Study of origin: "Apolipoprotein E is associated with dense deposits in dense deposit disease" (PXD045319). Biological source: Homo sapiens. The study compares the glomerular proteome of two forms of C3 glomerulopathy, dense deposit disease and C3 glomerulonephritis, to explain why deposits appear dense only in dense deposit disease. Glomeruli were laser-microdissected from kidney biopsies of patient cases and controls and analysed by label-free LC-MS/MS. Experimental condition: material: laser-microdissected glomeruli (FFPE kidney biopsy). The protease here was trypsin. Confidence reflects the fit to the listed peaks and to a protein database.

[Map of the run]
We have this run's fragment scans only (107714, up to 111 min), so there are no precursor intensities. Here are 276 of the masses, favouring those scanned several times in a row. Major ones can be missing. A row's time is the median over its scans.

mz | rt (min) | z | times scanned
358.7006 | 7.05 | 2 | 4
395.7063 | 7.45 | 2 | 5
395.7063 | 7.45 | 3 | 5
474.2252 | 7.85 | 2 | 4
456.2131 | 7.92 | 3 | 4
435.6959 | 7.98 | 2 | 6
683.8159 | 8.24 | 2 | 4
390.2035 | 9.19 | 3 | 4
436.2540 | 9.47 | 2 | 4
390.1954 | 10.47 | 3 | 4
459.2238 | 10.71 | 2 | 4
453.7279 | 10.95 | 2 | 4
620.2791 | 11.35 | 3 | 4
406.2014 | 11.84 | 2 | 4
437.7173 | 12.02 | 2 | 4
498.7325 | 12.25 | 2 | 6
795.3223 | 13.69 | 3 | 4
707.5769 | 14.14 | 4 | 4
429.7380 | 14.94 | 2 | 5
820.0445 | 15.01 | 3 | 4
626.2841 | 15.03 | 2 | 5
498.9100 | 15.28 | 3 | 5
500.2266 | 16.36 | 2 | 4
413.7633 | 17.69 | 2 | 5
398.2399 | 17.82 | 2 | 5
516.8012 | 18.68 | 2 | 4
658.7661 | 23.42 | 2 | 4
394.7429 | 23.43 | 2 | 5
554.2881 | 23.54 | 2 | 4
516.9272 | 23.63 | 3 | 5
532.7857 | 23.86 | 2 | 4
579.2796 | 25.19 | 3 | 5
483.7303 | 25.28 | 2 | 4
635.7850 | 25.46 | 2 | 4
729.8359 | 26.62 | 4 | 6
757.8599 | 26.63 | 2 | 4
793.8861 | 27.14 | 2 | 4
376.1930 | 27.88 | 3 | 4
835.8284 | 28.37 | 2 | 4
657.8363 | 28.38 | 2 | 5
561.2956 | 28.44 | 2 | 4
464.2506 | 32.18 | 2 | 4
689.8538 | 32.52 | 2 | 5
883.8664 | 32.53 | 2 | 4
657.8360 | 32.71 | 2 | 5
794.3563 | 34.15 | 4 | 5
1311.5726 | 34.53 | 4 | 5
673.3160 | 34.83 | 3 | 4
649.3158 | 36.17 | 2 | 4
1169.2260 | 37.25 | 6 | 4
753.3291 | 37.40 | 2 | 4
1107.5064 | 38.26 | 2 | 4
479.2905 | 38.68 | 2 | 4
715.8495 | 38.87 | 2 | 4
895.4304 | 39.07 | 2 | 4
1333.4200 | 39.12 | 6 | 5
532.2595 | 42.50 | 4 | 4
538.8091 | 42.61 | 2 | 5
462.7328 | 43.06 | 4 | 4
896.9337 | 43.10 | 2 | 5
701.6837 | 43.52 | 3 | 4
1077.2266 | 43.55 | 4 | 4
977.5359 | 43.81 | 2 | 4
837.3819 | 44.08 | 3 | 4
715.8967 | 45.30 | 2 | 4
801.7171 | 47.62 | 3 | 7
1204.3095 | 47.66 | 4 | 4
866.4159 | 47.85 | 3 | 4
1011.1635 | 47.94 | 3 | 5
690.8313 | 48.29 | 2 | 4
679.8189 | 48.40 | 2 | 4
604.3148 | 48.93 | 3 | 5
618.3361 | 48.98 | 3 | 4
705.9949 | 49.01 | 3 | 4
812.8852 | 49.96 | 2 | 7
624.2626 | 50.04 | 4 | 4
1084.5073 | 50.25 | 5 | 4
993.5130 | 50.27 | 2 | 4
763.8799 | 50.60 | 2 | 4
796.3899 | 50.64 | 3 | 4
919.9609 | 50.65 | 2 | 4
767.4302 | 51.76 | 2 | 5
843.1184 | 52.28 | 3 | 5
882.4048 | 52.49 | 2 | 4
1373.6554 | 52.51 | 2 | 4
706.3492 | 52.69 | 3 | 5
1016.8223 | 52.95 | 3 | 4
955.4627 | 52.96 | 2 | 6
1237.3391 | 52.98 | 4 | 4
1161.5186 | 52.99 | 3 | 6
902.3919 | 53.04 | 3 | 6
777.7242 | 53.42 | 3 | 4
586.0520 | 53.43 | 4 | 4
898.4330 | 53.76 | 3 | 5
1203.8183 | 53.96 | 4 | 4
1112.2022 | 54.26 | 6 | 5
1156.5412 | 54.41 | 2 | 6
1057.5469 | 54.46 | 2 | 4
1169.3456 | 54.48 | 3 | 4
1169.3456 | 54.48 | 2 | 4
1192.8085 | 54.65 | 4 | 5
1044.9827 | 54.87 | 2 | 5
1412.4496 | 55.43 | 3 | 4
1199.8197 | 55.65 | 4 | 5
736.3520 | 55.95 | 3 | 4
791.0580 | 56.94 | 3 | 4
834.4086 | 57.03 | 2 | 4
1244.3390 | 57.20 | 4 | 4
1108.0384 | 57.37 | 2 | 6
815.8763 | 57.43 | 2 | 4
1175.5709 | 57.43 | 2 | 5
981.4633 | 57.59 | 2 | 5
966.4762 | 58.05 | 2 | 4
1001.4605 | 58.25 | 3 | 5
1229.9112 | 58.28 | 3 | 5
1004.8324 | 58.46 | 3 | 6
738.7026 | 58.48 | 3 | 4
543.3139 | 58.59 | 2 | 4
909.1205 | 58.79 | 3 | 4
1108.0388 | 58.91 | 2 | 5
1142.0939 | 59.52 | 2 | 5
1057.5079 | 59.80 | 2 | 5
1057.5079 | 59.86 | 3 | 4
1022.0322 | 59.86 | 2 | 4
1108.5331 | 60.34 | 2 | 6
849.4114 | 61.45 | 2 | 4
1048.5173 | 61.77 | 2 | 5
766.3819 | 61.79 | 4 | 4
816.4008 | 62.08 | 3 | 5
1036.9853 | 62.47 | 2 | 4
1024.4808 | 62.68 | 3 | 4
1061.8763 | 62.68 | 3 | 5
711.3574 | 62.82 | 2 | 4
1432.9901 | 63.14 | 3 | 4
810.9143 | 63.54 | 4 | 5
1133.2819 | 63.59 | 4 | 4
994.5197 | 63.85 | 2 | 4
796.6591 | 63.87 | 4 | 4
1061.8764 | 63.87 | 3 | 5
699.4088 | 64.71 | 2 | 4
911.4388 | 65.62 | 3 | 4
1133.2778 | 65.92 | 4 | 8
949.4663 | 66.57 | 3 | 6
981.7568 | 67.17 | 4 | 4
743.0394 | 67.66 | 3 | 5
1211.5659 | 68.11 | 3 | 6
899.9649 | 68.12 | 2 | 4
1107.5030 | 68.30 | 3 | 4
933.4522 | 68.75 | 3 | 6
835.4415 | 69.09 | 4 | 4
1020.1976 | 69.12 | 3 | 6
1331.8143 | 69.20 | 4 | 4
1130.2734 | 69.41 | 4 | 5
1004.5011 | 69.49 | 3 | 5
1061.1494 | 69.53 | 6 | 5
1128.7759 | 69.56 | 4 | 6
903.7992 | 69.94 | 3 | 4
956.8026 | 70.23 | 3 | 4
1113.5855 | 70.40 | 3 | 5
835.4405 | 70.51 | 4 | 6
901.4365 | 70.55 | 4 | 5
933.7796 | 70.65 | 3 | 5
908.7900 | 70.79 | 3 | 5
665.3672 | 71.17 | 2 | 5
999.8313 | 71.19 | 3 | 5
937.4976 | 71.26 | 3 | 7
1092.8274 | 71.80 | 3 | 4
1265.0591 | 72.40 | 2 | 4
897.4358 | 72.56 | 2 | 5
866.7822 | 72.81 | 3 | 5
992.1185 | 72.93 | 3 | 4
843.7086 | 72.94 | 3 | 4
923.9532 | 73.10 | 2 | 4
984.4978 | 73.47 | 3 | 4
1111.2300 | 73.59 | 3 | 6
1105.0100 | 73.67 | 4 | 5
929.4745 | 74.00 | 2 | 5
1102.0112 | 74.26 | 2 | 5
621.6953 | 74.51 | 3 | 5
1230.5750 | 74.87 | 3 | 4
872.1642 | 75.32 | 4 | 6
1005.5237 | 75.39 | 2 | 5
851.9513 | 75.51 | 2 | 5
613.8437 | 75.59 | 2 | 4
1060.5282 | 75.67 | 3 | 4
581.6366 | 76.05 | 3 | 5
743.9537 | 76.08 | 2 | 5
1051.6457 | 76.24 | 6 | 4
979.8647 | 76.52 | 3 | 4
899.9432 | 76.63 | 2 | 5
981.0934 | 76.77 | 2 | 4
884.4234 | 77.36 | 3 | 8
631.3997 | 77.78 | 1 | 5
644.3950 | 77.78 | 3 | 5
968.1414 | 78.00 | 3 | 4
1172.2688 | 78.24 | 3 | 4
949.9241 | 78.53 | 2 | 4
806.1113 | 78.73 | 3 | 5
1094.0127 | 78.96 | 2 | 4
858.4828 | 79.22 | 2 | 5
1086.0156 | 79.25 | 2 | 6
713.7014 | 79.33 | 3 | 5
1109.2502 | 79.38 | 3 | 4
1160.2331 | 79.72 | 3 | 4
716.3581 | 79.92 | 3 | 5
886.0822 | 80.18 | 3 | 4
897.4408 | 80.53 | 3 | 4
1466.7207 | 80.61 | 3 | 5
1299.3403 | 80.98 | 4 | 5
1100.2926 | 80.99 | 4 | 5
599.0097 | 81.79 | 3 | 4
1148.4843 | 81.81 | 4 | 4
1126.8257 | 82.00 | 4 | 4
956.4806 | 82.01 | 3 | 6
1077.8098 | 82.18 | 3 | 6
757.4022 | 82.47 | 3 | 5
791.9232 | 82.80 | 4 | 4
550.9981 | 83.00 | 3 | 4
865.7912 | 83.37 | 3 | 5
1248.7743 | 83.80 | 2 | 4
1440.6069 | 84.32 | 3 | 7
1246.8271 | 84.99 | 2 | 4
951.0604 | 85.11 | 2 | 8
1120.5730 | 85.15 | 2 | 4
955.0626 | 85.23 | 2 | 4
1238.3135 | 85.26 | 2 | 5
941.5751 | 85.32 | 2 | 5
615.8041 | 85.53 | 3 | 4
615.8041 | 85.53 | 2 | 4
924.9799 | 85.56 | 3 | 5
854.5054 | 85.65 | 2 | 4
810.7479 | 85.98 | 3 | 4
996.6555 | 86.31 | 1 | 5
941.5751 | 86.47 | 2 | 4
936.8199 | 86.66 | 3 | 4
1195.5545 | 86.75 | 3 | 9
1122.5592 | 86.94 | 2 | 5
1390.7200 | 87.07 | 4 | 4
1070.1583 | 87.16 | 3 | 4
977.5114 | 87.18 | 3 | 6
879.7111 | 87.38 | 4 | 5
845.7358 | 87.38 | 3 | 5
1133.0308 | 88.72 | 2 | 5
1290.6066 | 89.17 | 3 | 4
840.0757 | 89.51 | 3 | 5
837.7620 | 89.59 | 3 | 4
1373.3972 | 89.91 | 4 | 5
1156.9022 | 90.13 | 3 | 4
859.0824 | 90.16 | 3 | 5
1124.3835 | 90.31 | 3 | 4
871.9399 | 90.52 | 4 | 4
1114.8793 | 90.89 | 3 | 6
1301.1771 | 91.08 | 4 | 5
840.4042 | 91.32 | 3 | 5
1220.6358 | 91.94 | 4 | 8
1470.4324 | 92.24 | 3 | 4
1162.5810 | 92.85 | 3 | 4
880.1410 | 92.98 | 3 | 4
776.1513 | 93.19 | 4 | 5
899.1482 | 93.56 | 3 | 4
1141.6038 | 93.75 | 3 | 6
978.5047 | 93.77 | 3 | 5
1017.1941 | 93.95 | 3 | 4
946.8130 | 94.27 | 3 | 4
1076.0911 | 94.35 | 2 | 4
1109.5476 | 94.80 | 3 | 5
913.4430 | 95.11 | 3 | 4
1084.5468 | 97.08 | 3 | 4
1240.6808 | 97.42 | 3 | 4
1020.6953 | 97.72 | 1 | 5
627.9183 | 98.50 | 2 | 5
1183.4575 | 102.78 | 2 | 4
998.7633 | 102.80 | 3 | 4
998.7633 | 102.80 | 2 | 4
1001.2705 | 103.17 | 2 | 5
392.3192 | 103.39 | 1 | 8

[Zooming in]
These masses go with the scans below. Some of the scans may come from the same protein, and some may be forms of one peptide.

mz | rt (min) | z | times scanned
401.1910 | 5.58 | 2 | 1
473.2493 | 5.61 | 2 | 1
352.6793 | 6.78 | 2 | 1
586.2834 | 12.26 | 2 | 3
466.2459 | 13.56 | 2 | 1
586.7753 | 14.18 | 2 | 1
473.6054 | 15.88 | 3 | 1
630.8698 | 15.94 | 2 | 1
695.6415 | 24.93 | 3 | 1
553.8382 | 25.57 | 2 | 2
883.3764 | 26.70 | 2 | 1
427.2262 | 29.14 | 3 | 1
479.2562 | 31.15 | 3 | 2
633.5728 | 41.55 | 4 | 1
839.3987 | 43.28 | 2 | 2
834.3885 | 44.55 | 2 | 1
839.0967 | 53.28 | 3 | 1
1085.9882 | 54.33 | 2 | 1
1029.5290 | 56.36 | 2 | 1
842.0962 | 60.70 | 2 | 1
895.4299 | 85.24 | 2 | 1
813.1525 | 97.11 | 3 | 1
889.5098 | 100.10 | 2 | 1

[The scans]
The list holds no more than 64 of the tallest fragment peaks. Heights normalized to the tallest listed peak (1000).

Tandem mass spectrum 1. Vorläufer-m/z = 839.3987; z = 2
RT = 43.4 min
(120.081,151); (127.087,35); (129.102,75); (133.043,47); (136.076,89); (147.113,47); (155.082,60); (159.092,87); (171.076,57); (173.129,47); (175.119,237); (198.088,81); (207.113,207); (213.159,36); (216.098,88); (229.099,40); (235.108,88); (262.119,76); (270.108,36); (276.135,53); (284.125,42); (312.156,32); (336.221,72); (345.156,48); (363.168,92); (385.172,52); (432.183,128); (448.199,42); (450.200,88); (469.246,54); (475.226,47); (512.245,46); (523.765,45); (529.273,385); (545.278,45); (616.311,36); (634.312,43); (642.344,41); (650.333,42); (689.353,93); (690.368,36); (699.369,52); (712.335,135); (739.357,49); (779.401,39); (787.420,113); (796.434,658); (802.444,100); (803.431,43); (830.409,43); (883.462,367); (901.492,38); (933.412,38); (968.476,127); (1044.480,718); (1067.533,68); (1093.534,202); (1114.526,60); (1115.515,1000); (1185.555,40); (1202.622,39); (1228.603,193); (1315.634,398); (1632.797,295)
Possible peptides: no peptide assigned

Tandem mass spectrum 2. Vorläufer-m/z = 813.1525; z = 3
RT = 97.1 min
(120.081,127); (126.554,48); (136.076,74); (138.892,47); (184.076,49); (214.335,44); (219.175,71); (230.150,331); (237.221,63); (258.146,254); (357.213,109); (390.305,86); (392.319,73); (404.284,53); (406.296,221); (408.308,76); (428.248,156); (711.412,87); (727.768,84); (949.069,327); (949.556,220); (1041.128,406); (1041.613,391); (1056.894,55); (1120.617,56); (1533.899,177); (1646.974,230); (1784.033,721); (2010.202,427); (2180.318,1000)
Possible peptides:
#1 [+57.0215]-SLVAILHLLVALSQYFRAPIR (confidence 35%)
From: Alpha-parvin (PARVA, Q9NVD7), if the peptide is right
What each peak is:
y13 1533.899
y14 1646.974
y15 1784.033
y16(2+) 949.069
y17 2010.202
y18(2+) 1041.128
y19 2180.318
b2 258.146
b3 357.213
b4 428.248
a2 230.150
immonium F 120.081
immonium Y 136.076

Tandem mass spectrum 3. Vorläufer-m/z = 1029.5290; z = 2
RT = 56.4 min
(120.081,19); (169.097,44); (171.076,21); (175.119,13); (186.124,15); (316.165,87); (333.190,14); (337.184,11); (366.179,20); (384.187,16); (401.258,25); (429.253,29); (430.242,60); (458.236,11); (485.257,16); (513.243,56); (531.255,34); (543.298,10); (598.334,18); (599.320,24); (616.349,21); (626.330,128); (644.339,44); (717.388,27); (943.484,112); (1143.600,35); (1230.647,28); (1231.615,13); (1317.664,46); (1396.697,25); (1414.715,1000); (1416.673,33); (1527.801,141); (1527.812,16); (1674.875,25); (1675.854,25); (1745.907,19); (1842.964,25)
Possible peptides:
#1 GGTPAFLPSSLSPQ[+0.9840]SSLPASR (confidence 95%)
From: PDZ and LIM domain protein 2 (PDLIM2, Q96JY6)
What each peak is:
y1 175.119
y3 333.190
y4 430.242
y7 717.388
y9 943.484
y11 1143.600
y13 1317.664
y14 1414.715
y15 1527.801
y16 1674.875
y17 1745.907
y18 1842.964
b5 384.187
b6 531.255
b7 644.339
y14-H2O 1396.697
b5-H2O 366.179
b6-H2O 513.243
b7-H2O 626.330
a7 616.349
internal PA 169.097
internal PAF 316.165
internal PAFL 429.253
immonium F 120.081

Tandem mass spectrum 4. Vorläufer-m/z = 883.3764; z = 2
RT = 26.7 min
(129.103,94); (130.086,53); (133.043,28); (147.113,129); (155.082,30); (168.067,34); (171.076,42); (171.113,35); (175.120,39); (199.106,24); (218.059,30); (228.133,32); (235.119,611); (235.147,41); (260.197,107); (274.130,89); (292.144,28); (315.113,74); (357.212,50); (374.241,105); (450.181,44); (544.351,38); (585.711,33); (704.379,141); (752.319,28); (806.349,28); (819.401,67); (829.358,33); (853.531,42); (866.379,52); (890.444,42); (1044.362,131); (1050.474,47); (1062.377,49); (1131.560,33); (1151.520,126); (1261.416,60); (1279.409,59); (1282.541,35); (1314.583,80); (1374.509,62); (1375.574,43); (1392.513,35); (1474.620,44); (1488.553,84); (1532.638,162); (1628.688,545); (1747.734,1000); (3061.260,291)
Possible peptides:
#1 HPGC[+57.0215]YTC[+57.0215]ADC[+57.0215]GLNLK (confidence 99%)
From: PDZ and LIM domain protein 2 (PDLIM2, Q96JY6)
What each peak is:
y1 147.113
y2 260.197
y3 374.241
y5 544.351
y6 704.379
y7 819.401
y8 890.444
y9 1050.474
y10 1151.520
y11 1314.583
y12 1474.620
y14 1628.688
b2 235.119
b3 292.144
b9 1062.377
b12 1392.513
y1-H2O 129.103
y1-NH3 130.086
y3-NH3 357.212
b3-H2O 274.130
b9-H2O 1044.362
b11-H2O 1261.416
b12-H2O 1374.509
b13-H2O 1488.553
internal PG 155.082
internal GL 171.113
internal GC[+57.0215] 218.059
internal LN 228.133
internal PGC[+57.0215] 315.113
immonium C(cam) 133.043

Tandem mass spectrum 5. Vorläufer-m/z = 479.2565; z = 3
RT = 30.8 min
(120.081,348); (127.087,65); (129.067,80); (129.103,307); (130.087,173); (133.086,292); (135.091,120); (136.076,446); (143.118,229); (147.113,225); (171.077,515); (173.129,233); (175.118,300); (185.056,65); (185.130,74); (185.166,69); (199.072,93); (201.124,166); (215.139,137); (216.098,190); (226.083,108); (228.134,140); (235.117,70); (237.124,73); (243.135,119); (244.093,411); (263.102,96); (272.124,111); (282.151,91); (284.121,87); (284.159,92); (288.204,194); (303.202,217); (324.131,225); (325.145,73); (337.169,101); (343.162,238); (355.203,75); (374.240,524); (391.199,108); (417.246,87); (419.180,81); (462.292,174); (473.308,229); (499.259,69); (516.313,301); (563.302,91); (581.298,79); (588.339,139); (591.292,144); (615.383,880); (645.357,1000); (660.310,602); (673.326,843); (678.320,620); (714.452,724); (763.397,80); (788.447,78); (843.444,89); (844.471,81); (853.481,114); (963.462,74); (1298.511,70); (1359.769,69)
Possible peptides:
#1 GEHPGLSIGDVAK[+27.9949]K (confidence 90%)
From: High mobility group protein B1 (HMGB1, P09429) (or a close relative)
What each peak is:
y1 147.113
y2 303.202
y3 374.240
y4 473.308
y5 588.339
y6 645.357
b3 324.131
b6 591.292
b7 678.320
b10 963.462
y1-H2O 129.103
y1-NH3 130.087
b7-H2O 660.310
internal GDV 272.124
internal GDVA 343.162

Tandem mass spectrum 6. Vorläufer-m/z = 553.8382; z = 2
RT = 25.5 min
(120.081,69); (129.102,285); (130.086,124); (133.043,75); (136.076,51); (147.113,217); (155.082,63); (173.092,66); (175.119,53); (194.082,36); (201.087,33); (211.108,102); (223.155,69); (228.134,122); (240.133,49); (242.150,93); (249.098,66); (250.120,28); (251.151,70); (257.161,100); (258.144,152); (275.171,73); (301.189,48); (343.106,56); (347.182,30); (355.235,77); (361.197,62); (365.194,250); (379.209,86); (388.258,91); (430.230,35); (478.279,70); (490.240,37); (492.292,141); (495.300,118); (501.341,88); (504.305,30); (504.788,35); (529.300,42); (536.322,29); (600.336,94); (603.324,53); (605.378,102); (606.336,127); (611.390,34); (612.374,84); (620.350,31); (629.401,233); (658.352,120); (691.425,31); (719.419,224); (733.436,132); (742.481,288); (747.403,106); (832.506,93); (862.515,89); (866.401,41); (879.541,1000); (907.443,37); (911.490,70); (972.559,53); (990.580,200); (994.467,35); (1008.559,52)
Possible peptides:
#1 VQHIQLLQK (confidence 99%)
From: Fibrinogen alpha chain (FGA, P02671)
What each peak is:
y1 147.113
y2 275.171
y3 388.258
y4 501.341
y5 629.401
y6 742.481
y7 879.541
y8(2+) 504.305
b2 228.134
b3 365.194
b4 478.279
b5 606.336
b6 719.419
b7 832.506
y1-H2O 129.102
y1-NH3 130.086
y2-H2O 257.161
y2-NH3 258.144
y5-NH3 612.374
y7-NH3 862.515
y8-NH3 990.580
b2-NH3 211.108
b3-H2O 347.182
a6 691.425
internal HI-CO 223.155
internal IQ 242.150
internal HI 251.151
internal IQL 355.235
internal QHI 379.209
internal HIQL 492.292

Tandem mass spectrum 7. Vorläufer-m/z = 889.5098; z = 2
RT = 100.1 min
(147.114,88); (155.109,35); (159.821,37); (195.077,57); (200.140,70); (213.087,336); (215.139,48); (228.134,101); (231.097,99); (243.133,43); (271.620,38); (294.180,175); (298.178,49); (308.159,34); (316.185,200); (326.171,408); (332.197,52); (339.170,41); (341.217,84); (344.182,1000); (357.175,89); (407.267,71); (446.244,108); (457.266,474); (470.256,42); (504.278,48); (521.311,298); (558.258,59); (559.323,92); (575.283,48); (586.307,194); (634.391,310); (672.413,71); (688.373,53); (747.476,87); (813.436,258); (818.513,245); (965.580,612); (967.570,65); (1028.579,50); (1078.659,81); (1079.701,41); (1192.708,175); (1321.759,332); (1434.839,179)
Possible peptides:
#1 [+42.0106]-STLLENIFAIINLFK (confidence 99%)
From: Filaggrin (FLG, P20930), a common contaminant
What each peak is:
y1 147.114
y2 294.180
y3 407.267
y4 521.311
y5 634.391
y6 747.476
y7 818.513
y8 965.580
y9 1078.659
y10 1192.708
y11 1321.759
y12 1434.839
b2 231.097
b3 344.182
b4 457.266
b5 586.307
b7 813.436
y4-NH3 504.278
b2-H2O 213.087
b3-H2O 326.171
a3 316.185
internal NI-CO 200.140
internal TL 215.139
internal NI 228.134
internal LE 243.133
internal IFA 332.197
internal IIN 341.217
internal LEN 357.175

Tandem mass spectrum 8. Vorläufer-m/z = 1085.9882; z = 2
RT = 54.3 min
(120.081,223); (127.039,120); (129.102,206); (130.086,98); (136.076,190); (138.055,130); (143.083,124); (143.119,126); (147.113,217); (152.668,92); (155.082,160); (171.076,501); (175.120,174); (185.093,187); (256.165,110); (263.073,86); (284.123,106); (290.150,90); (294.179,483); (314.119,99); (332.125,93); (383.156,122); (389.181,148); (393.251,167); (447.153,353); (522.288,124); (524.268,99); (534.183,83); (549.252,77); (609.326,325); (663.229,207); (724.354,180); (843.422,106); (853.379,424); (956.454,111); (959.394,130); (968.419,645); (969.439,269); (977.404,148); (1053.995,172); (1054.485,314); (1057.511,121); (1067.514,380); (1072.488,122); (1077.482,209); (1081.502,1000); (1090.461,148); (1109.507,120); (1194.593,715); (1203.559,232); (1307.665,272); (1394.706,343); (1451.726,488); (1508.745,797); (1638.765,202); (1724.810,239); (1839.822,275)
Possible peptides:
#1 PSM[+15.9949]DSEGGSLLLDEDSEVFK (confidence 80%)
#2 P[+15.9949]SMDSEGGSLLLDEDSEVFK (confidence 15%)
From: PDZ and LIM domain protein 2 (PDLIM2, Q96JY6)
What each peak is (top candidate):
y1 147.113
y2 294.179
y3 393.251
y4 522.288
y5 609.326
y6 724.354
y7 853.379
y8 968.419
y9 1081.502
y10 1194.593
y11 1307.665
y12 1394.706
y13 1451.726
y14 1508.745
y16 1724.810
y17 1839.822
b2 185.093
b3 332.125
b4 447.153
b5 534.183
b6 663.229
b10 977.404
b11 1090.461
b12 1203.559
y1-H2O 129.102
y1-NH3 130.086
b3-H2O 314.119
b4-CH4SO 383.156
b10-H2O 959.394
p-NH3(2+) 1077.482
immonium F 120.081

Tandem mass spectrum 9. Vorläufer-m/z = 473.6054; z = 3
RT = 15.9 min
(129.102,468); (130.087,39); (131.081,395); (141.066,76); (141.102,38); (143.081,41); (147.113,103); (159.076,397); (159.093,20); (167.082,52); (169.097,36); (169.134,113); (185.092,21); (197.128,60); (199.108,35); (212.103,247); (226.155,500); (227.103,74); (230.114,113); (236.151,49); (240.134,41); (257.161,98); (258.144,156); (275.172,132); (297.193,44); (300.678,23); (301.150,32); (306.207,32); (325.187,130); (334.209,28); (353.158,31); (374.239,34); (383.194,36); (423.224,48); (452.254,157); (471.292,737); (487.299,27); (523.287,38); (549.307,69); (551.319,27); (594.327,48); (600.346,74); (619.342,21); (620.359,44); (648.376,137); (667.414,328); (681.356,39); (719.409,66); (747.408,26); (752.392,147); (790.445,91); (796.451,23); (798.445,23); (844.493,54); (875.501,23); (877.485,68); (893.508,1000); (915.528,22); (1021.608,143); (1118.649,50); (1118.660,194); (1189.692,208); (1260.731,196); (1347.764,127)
Possible peptides:
#1 ASAAPKPEPVPVQK (confidence 99%)
From: PDZ and LIM domain protein 5 (PDLIM5, Q96HC4)
What each peak is:
y1 147.113
y2 275.172
y3 374.239
y4 471.292
y4(2+) 236.151
y6 667.414
y6(2+) 334.209
y7 796.451
y8 893.508
y9 1021.608
y10 1118.660
y11 1189.692
y12 1260.731
y13 1347.764
b2 159.076
b3 230.114
b4 301.150
b8 752.392
b11(2+) 523.287
y1-H2O 129.102
y1-NH3 130.087
y2-H2O 257.161
y2-NH3 258.144
y8-H2O 875.501
y10-NH3(2+) 551.319
b2-H2O 141.066
b3-H2O 212.103
a2 131.081
internal AP-CO 141.102
internal AA 143.081
internal AP 169.097
internal PV-CO 169.134
internal PV 197.128
internal PE-CO 199.108
internal PK 226.155
internal PE 227.103
internal AAP 240.134
internal APK 297.193
internal PVQ 325.187
internal PEPV 423.224
internal PKPE 452.254
internal PKPEP 549.307
internal PEPVPV 619.342
internal PKPEPV 648.376

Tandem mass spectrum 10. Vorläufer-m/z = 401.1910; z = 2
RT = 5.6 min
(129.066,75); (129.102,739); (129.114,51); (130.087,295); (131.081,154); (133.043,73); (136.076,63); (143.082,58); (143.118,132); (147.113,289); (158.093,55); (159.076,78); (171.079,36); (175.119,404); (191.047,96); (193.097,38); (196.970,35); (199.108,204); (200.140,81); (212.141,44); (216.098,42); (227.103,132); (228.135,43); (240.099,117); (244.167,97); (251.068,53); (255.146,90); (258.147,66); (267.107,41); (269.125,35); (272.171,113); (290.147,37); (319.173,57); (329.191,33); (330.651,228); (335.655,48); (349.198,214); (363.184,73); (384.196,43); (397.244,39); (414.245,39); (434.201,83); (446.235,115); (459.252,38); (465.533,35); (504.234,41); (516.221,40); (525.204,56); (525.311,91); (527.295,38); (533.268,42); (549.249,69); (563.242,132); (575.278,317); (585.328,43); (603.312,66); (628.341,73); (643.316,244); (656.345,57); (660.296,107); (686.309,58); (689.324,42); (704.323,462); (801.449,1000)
Possible peptides:
#1 PEESSPR (confidence 98%)
From: Monoglyceride lipase (MGLL, Q99685)
What each peak is:
y1 175.119
y2 272.171
y4 446.235
y5 575.278
y6 704.323
b2 227.103
y1-NH3 158.093
y2-NH3 255.146
y6-H2O 686.309
a2 199.108
immonium R 129.114
Probable co-eluting peptide: AAPEDSGR (2+), giving b2 143.082, y3 319.173, y4 434.201, y5 563.242, y6 660.296

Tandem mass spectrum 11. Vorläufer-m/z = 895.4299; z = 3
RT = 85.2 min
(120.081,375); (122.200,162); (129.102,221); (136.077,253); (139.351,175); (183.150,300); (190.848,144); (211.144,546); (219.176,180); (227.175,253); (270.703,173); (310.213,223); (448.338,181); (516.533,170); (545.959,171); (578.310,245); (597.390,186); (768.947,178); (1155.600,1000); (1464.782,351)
Possible peptides: none found

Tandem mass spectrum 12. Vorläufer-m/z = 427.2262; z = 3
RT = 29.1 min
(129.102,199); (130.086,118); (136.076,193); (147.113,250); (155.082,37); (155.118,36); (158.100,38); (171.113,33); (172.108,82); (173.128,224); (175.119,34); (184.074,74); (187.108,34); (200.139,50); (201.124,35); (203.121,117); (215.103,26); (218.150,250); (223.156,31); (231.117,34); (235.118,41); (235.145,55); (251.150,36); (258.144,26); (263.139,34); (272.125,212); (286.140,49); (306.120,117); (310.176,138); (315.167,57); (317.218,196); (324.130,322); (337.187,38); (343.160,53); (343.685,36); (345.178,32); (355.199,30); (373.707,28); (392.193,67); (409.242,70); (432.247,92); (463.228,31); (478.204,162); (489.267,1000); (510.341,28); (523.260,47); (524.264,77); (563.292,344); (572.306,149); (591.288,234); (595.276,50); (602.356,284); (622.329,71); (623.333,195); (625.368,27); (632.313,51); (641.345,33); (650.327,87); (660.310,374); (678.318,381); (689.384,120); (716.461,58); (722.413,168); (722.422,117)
Against scan 5, the neutral mass is about 156.09 Da lighter. Recurring here: that scan's b3, b6, b7 and y1. Moved by the same mass: scan 5's y3 to 218.150 (y2 here), y4 to 317.218 (y3 here), y5 to 432.247 (y4 here), y6 to 489.267 (y5 here).
Possible peptides:
#1 GEHPGLSIGDVAK (confidence 99%)
From: High mobility group protein B1 (HMGB1, P09429) (or a close relative)
What each peak is:
y1 147.113
y2 218.150
y3 317.218
y4 432.247
y5 489.267
y6 602.356
y7 689.384
b3 324.130
b5 478.204
b6 591.288
b7 678.318
y1-H2O 129.102
y1-NH3 130.086
y2-H2O 200.139
y2-NH3 201.124
b3-H2O 306.120
b7-H2O 660.310
a6 563.292
a7 650.327
internal PG 155.082
internal GL 171.113
internal DV-CO 187.108
internal DV 215.103
internal HP 235.118
internal GLS 258.144
internal GDV 272.125
internal IGD 286.140
internal GDVA 343.160
internal PGLS 355.199

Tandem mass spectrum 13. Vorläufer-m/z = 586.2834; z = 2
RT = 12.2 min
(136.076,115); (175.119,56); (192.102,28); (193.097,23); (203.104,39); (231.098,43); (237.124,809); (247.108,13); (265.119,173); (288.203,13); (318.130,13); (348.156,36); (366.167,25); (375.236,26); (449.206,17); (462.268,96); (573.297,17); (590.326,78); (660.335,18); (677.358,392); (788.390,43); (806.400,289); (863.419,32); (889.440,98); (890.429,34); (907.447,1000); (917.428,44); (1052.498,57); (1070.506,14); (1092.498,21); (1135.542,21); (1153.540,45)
Possible peptides:
#1 TYTESQSSLR (confidence 99%)
From: PDZ and LIM domain protein 2 (PDLIM2, Q96JY6)
What each peak is:
y1 175.119
y2 288.203
y3 375.236
y4 462.268
y5 590.326
y6 677.358
y7 806.400
y8 907.447
y9 1070.506
b2 265.119
b3 366.167
y5-NH3 573.297
y6-NH3 660.335
y7-H2O 788.390
y8-H2O 889.440
y8-NH3 890.429
y9-H2O 1052.498
b2-H2O 247.108
b3-H2O 348.156
a2 237.124
internal TE-CO 203.104
internal TE 231.098
internal TES 318.130
immonium Y 136.076

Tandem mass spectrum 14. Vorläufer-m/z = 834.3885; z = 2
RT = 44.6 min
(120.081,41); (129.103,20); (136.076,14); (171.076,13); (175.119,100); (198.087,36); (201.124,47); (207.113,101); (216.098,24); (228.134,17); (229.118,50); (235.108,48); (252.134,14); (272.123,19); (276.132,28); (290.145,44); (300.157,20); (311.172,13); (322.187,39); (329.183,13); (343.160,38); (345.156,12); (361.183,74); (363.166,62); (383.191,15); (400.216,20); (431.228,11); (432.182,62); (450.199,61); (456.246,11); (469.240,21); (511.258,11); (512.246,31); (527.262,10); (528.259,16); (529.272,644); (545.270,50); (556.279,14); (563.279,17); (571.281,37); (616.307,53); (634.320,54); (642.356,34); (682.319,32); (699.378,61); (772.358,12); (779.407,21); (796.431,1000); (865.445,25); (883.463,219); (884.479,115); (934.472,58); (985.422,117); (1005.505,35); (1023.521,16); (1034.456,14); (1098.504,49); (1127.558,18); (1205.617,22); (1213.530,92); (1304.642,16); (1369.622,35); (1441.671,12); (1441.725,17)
Possible peptides:
#1 SFQSLAC[+47.9847]SPGLPAADR (confidence 90%)
From: PDZ and LIM domain protein 2 (PDLIM2, Q96JY6)
What each peak is:
y1 175.119
y2 290.145
y3 361.183
y5 529.272
y6 642.356
y7 699.378
y8 796.431
y9 883.463
y10 1034.456
b2 235.108
b3 363.166
b4 450.199
b5 563.279
b6 634.320
y5-H2O 511.258
y5-NH3 512.246
y8-NH3 779.407
y9-H2O 865.445
b3-H2O 345.156
b5-H2O 545.270
b6-H2O 616.307
a2 207.113
internal QS-H2O 198.087
internal SL 201.124
internal QS 216.098
internal FQ 276.132
internal QSL-H2O 311.172
internal QSL 329.183
internal QSLA 400.216
immonium F 120.081

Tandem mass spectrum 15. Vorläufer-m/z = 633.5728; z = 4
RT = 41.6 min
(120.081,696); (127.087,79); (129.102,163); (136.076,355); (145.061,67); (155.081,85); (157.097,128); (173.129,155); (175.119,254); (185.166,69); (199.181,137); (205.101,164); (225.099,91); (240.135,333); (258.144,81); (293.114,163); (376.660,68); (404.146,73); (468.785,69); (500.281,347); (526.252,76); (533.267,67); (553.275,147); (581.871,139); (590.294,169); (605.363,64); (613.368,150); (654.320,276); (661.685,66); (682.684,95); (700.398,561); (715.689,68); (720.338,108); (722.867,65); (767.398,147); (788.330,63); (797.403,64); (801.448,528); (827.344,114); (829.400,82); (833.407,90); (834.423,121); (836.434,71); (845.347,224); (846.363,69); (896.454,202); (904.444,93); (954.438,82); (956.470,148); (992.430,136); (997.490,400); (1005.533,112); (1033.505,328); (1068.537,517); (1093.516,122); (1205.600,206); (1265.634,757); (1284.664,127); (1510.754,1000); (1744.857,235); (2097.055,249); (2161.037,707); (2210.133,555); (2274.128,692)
Possible peptides:
#1 GSILDAM[+15.9949]RPQQLHATEITSSGFR (confidence 99%)
From: von Willebrand factor A domain-containing protein 1 (VWA1, Q6PCB0)
What each peak is:
y1 175.119
y5 553.275
y6 654.320
y7 767.398
y8 896.454
y9 997.490
y10 1068.537
y11 1205.600
y15(2+) 836.434
y18(3+) 682.684
y19 2161.037
y20 2274.128
b2 145.061
b3 258.144
b19(2+) 1033.505
y10-NH3(2+) 526.252
y19-CH4SO 2097.055
y20-CH4SO 2210.133
b3-H2O 240.135
immonium F 120.081

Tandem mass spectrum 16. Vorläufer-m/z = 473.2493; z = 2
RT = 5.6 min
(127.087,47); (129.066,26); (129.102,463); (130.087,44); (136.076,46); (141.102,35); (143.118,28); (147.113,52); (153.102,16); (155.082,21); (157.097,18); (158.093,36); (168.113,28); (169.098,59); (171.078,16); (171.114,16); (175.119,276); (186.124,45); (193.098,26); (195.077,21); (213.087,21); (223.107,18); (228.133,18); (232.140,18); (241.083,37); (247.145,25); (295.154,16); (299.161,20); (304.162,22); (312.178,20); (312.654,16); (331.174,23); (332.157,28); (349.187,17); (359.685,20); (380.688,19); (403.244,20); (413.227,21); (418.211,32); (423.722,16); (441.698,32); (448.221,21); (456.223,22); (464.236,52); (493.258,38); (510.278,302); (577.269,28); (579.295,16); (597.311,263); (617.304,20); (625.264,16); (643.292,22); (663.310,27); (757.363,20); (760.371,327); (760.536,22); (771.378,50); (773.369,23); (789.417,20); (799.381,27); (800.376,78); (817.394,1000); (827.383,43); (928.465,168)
Possible peptides:
#1 KGYSPTHR (confidence 99%)
From: Filaggrin (FLG, P20930), a common contaminant
What each peak is:
y1 175.119
y2 312.178
y3 413.227
y4 510.278
y5 597.311
y5(2+) 299.161
y6 760.371
y6(2+) 380.688
y7 817.394
b2 186.124
b3 349.187
b7 771.378
y1-NH3 158.093
y2-NH3 295.154
y5-H2O 579.295
y7-H2O 799.381
y7-NH3 800.376
b2-H2O 168.113
b2-NH3 169.098
b3-H2O 331.174
b3-NH3 332.157
b4-H2O 418.211
immonium Y 136.076

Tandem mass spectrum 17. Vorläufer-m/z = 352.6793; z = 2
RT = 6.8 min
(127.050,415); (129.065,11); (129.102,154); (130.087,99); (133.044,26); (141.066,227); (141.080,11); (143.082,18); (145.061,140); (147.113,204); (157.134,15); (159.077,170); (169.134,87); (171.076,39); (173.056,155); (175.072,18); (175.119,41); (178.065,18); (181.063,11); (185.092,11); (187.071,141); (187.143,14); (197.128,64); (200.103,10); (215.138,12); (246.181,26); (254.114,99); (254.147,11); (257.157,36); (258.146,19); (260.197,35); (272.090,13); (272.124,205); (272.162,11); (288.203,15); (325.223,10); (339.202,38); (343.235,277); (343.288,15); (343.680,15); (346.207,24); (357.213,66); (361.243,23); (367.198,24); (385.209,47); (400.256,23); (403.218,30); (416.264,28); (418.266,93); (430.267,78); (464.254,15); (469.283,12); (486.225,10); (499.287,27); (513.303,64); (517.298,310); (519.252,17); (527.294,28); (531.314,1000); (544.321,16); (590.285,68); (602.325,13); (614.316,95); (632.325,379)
Possible peptides:
#1 C[+57.0215]GALAGR (confidence 85%)
From: Isoform 4 of Ribosomal protein S6 kinase-like 1 (RPS6KL1, Q9Y6S9-4)
What each peak is:
y1 175.119
y4 416.264
y6 544.321
y6-NH3 527.294
a1 133.044
p-H2O(2+) 343.680

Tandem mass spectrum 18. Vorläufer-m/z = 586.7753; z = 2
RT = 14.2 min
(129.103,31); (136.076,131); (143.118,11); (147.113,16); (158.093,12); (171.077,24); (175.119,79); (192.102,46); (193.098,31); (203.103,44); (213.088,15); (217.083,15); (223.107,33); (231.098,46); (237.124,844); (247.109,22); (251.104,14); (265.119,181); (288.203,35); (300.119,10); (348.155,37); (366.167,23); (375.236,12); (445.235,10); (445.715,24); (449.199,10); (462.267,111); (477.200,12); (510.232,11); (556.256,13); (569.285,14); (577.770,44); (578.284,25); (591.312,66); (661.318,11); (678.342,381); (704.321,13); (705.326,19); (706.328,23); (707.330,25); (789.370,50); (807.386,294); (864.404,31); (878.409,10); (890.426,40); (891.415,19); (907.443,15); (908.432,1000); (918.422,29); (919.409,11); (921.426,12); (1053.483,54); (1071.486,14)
Relative to scan 13, this peptide measures about 0.98 Da heavier. The peaks in common include scan 13's b2, b3, y1, y2, y3 and y4. Shifted by that mass: that scan's y5 to 591.312, y6 to 678.342, y7 to 807.386, y8 to 908.432.
Possible peptides:
#1 TYTESQ[+0.9840]SSLR (confidence 99%)
From: PDZ and LIM domain protein 2 (PDLIM2, Q96JY6)
What each peak is:
y1 175.119
y2 288.203
y3 375.236
y4 462.267
y5 591.312
y6 678.342
y7 807.386
y8 908.432
b2 265.119
b3 366.167
y1-NH3 158.093
y6-NH3 661.318
y7-H2O 789.370
y8-H2O 890.426
y8-H2O(2+) 445.715
y9-H2O 1053.483
b2-H2O 247.109
b3-H2O 348.155
b4-H2O 477.200
a2 237.124
p-H2O(2+) 577.770
internal TE-CO 203.103
internal TE-H2O 213.088
internal ES 217.083
internal TE 231.098
immonium Y 136.076

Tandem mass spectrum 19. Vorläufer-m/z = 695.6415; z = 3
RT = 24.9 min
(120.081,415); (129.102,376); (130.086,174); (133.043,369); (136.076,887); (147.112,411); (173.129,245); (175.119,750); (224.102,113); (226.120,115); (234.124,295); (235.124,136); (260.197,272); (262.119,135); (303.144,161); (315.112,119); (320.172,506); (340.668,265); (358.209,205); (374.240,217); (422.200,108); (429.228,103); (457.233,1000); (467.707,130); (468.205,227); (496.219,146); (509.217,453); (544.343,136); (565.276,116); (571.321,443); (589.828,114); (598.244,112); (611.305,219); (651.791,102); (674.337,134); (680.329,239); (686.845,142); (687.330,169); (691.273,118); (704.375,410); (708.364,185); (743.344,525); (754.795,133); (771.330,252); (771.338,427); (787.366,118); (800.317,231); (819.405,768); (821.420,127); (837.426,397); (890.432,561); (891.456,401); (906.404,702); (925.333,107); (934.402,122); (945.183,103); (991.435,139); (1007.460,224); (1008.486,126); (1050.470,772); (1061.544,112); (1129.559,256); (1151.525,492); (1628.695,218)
Against scan 4, this peptide measures about 319.16 Da heavier. Shared peaks include that scan's y3, y5, y6, y7, y8, y9, y10 and y14. Moved by the same mass: that scan's b3 to 611.305 (b5 here).
Possible peptides:
#1 YRHPGC[+57.0215]YTC[+57.0215]ADC[+57.0215]GLNLK (confidence 99%)
From: PDZ and LIM domain protein 2 (PDLIM2, Q96JY6)
What each peak is:
y1 147.112
y2 260.197
y3 374.240
y5 544.343
y6 704.375
y7 819.405
y8 890.432
y9 1050.470
y10 1151.525
y14 1628.695
b2 320.172
b3 457.233
b5 611.305
b6 771.338
b7 934.402
b7(2+) 467.707
b9(2+) 598.244
b11(2+) 691.273
y1-H2O 129.102
y1-NH3 130.086
b2-NH3 303.144
b8-H2O(2+) 509.217
a6 743.344
a7 906.404
internal PGC[+57.0215] 315.112
immonium C(cam) 133.043
immonium Y 136.076

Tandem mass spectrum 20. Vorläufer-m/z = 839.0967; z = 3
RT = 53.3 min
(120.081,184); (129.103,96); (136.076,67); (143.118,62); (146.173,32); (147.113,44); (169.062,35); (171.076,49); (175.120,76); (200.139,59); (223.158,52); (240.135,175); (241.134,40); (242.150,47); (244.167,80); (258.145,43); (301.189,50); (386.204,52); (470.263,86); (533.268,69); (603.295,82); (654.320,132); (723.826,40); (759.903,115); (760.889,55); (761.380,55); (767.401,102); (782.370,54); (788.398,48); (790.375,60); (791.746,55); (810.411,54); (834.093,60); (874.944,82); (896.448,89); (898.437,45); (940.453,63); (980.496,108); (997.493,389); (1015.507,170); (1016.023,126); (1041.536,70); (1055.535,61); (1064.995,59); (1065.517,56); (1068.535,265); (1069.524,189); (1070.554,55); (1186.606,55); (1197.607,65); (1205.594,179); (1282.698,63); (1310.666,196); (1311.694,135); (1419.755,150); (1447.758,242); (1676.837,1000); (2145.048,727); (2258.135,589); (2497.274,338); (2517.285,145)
Against scan 15, this peptide measures about 15.99 Da lighter. Shared peaks include scan 15's b3, y1, y6, y7, y8, y9, y10 and y11. Shifted by that mass: scan 15's y19 to 2145.048, y20 to 2258.135.
Possible peptides:
#1 GSILDAMRPQQLHATEITSSGFR (confidence 99%)
From: von Willebrand factor A domain-containing protein 1 (VWA1, Q6PCB0)
What each peak is:
y1 175.120
y6 654.320
y7 767.401
y8 896.448
y9 997.493
y10 1068.535
y11 1205.594
y11(2+) 603.295
y18(2+) 1015.507
y19 2145.048
y20 2258.135
b3 258.145
b11 1197.607
b13 1447.758
b14(2+) 759.903
b15(2+) 810.411
b16(2+) 874.944
b3-H2O 240.135
a13 1419.755
internal QL 242.150
immonium F 120.081

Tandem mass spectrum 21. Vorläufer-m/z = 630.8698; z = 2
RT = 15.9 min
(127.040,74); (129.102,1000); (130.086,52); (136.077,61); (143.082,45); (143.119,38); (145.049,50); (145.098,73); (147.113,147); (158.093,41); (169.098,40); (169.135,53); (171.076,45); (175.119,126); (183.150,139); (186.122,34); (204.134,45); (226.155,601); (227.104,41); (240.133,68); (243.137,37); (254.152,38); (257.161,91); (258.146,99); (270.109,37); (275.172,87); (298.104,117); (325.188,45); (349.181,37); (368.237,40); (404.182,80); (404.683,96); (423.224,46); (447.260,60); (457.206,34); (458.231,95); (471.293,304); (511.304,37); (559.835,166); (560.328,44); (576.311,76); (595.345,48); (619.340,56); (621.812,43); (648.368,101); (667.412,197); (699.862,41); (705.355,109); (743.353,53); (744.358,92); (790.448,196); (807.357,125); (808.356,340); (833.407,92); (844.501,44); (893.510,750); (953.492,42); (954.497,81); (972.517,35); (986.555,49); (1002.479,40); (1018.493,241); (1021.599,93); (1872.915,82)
Against scan 9, the neutral mass is about 158.07 Da lighter. The peaks in common include that scan's y1, y2, y4, y6, y8 and y9. Moved by the same mass: scan 9's b4 to 143.082 (b2 here).
Possible peptides:
#1 AAPKPEPVPVQK (confidence 99%)
From: PDZ and LIM domain protein 5 (PDLIM5, Q96HC4)
What each peak is:
y1 147.113
y2 275.172
y4 471.293
y6 667.412
y8 893.510
y8(2+) 447.260
y9 1021.599
y9(2+) 511.304
y10(2+) 559.835
y11(2+) 595.345
b2 143.082
b3 240.133
b8 790.448
b10 986.555
y1-H2O 129.102
y1-NH3 130.086
y2-H2O 257.161
y2-NH3 258.146
b6-H2O 576.311
internal PVQ 325.188
internal PEPV 423.224
internal PKPEPV 648.368

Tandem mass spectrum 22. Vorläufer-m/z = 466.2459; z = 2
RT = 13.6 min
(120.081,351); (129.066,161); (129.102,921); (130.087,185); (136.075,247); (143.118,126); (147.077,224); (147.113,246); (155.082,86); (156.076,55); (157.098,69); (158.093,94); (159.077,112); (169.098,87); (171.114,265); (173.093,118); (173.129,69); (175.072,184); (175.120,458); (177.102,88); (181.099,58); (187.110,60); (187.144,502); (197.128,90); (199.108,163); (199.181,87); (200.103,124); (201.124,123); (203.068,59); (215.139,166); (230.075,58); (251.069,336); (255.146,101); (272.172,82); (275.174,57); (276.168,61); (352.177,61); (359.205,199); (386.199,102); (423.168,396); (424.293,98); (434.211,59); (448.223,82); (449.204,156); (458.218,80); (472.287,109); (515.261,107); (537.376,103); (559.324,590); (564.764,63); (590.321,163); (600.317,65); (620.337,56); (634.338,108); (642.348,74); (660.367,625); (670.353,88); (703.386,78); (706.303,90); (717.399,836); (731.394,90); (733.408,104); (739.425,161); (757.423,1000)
Possible peptides:
#1 SSPTSLSPR (confidence 99%)
From: PDZ and LIM domain protein 2 (PDLIM2, Q96JY6)
What each peak is:
y1 175.120
y2 272.172
y3 359.205
y4 472.287
y5 559.324
y6 660.367
y7 757.423
b2 175.072
y1-NH3 158.093
y2-NH3 255.146
a2 147.077

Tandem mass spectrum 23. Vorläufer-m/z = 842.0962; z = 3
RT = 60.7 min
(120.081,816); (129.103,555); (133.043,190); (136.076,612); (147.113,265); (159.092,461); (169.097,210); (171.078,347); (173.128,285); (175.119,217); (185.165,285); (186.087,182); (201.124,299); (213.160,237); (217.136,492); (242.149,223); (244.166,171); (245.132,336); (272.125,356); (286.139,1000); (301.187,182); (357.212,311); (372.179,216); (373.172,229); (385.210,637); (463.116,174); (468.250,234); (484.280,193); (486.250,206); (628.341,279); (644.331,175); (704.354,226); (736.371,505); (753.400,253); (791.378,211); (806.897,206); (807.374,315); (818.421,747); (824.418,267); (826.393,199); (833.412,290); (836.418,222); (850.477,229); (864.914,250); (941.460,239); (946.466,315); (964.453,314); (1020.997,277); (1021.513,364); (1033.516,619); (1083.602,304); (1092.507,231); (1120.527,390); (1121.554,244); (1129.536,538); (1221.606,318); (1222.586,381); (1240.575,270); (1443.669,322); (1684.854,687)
Possible peptides:
#1 IGDVVLSIDGINAQGMTHLEAQN[+0.9840]K (confidence 75%)
#2 IGDVVLSIDGINAQGMTHLEAQ[+0.9840]NK (confidence 10%)
From: PDZ and LIM domain protein 5 (PDLIM5, Q96HC4)
What each peak is (top candidate):
y1 147.113
y8 941.460
y10 1129.536
y15(2+) 806.897
y18(2+) 964.453
y19(2+) 1020.997
b3 286.139
b4 385.210
b5 484.280
b17 1684.854
y1-H2O 129.103
y3-NH3 373.172
y11-NH3 1240.575
a4 357.212
p-NH3(3+) 836.418
internal GDV 272.125

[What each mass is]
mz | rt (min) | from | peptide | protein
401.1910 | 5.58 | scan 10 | PEESSPR | MGLL
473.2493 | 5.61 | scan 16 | KGYSPTHR | FLG, a contaminant
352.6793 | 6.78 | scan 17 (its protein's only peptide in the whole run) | C[+57.0215]GALAGR | RPS6KL1 (rests on one peptide)
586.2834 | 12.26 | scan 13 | TYTESQSSLR | PDLIM2
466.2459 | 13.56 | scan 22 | SSPTSLSPR | PDLIM2
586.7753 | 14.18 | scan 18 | TYTESQ[+0.9840]SSLR | PDLIM2
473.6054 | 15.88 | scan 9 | ASAAPKPEPVPVQK | PDLIM5
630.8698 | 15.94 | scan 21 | AAPKPEPVPVQK | PDLIM5
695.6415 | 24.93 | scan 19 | YRHPGC[+57.0215]YTC[+57.0215]ADC[+57.0215]GLNLK | PDLIM2
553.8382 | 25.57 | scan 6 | VQHIQLLQK | FGA
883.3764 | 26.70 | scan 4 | HPGC[+57.0215]YTC[+57.0215]ADC[+57.0215]GLNLK | PDLIM2
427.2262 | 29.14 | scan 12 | GEHPGLSIGDVAK | HMGB1 (or a close relative)
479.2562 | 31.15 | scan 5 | GEHPGLSIGDVAK[+27.9949]K | HMGB1 (or a close relative)
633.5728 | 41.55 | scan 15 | GSILDAM[+15.9949]RPQQLHATEITSSGFR | VWA1
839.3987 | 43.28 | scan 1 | unknown | -
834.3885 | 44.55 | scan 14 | SFQSLAC[+47.9847]SPGLPAADR | PDLIM2
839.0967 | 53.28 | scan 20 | GSILDAMRPQQLHATEITSSGFR | VWA1
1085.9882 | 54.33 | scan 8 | PSM[+15.9949]DSEGGSLLLDEDSEVFK (site uncertain) | PDLIM2
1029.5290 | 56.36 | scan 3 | GGTPAFLPSSLSPQ[+0.9840]SSLPASR | PDLIM2
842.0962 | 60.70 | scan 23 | IGDVVLSIDGINAQGMTHLEAQN[+0.9840]K (site uncertain) | PDLIM5
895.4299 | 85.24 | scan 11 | unknown | -
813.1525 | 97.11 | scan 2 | [+57.0215]-SLVAILHLLVALSQYFRAPIR (only a guess) | PARVA, if the peptide is right
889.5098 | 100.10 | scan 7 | [+42.0106]-STLLENIFAIINLFK | FLG, a contaminant

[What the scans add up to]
- Scans 3, 4, 8, 13, 14, 18, 19 and 22: 7 peptides of PDZ and LIM domain protein 2 (PDLIM2, Q96JY6). These scans cover residues 110-119, 123-131, 154-169, 205-224, 255-275 and 305-321 of its 352 residues.
- Scans 5 and 12: 2 peptides of High mobility group protein B1 (HMGB1, P09429). These scans cover residues 115-128 of its 215 residues. Each could also come from a close relative.
- Scans 7 and 16: 2 peptides of Filaggrin (FLG, P20930), a common contaminant. These scans cover residues 2-16 and 162-169 of its 4061 residues.
- Scans 9, 21 and 23: 3 peptides of PDZ and LIM domain protein 5 (PDLIM5, Q96HC4). These scans cover residues 46-69 and 84-97 of its 596 residues.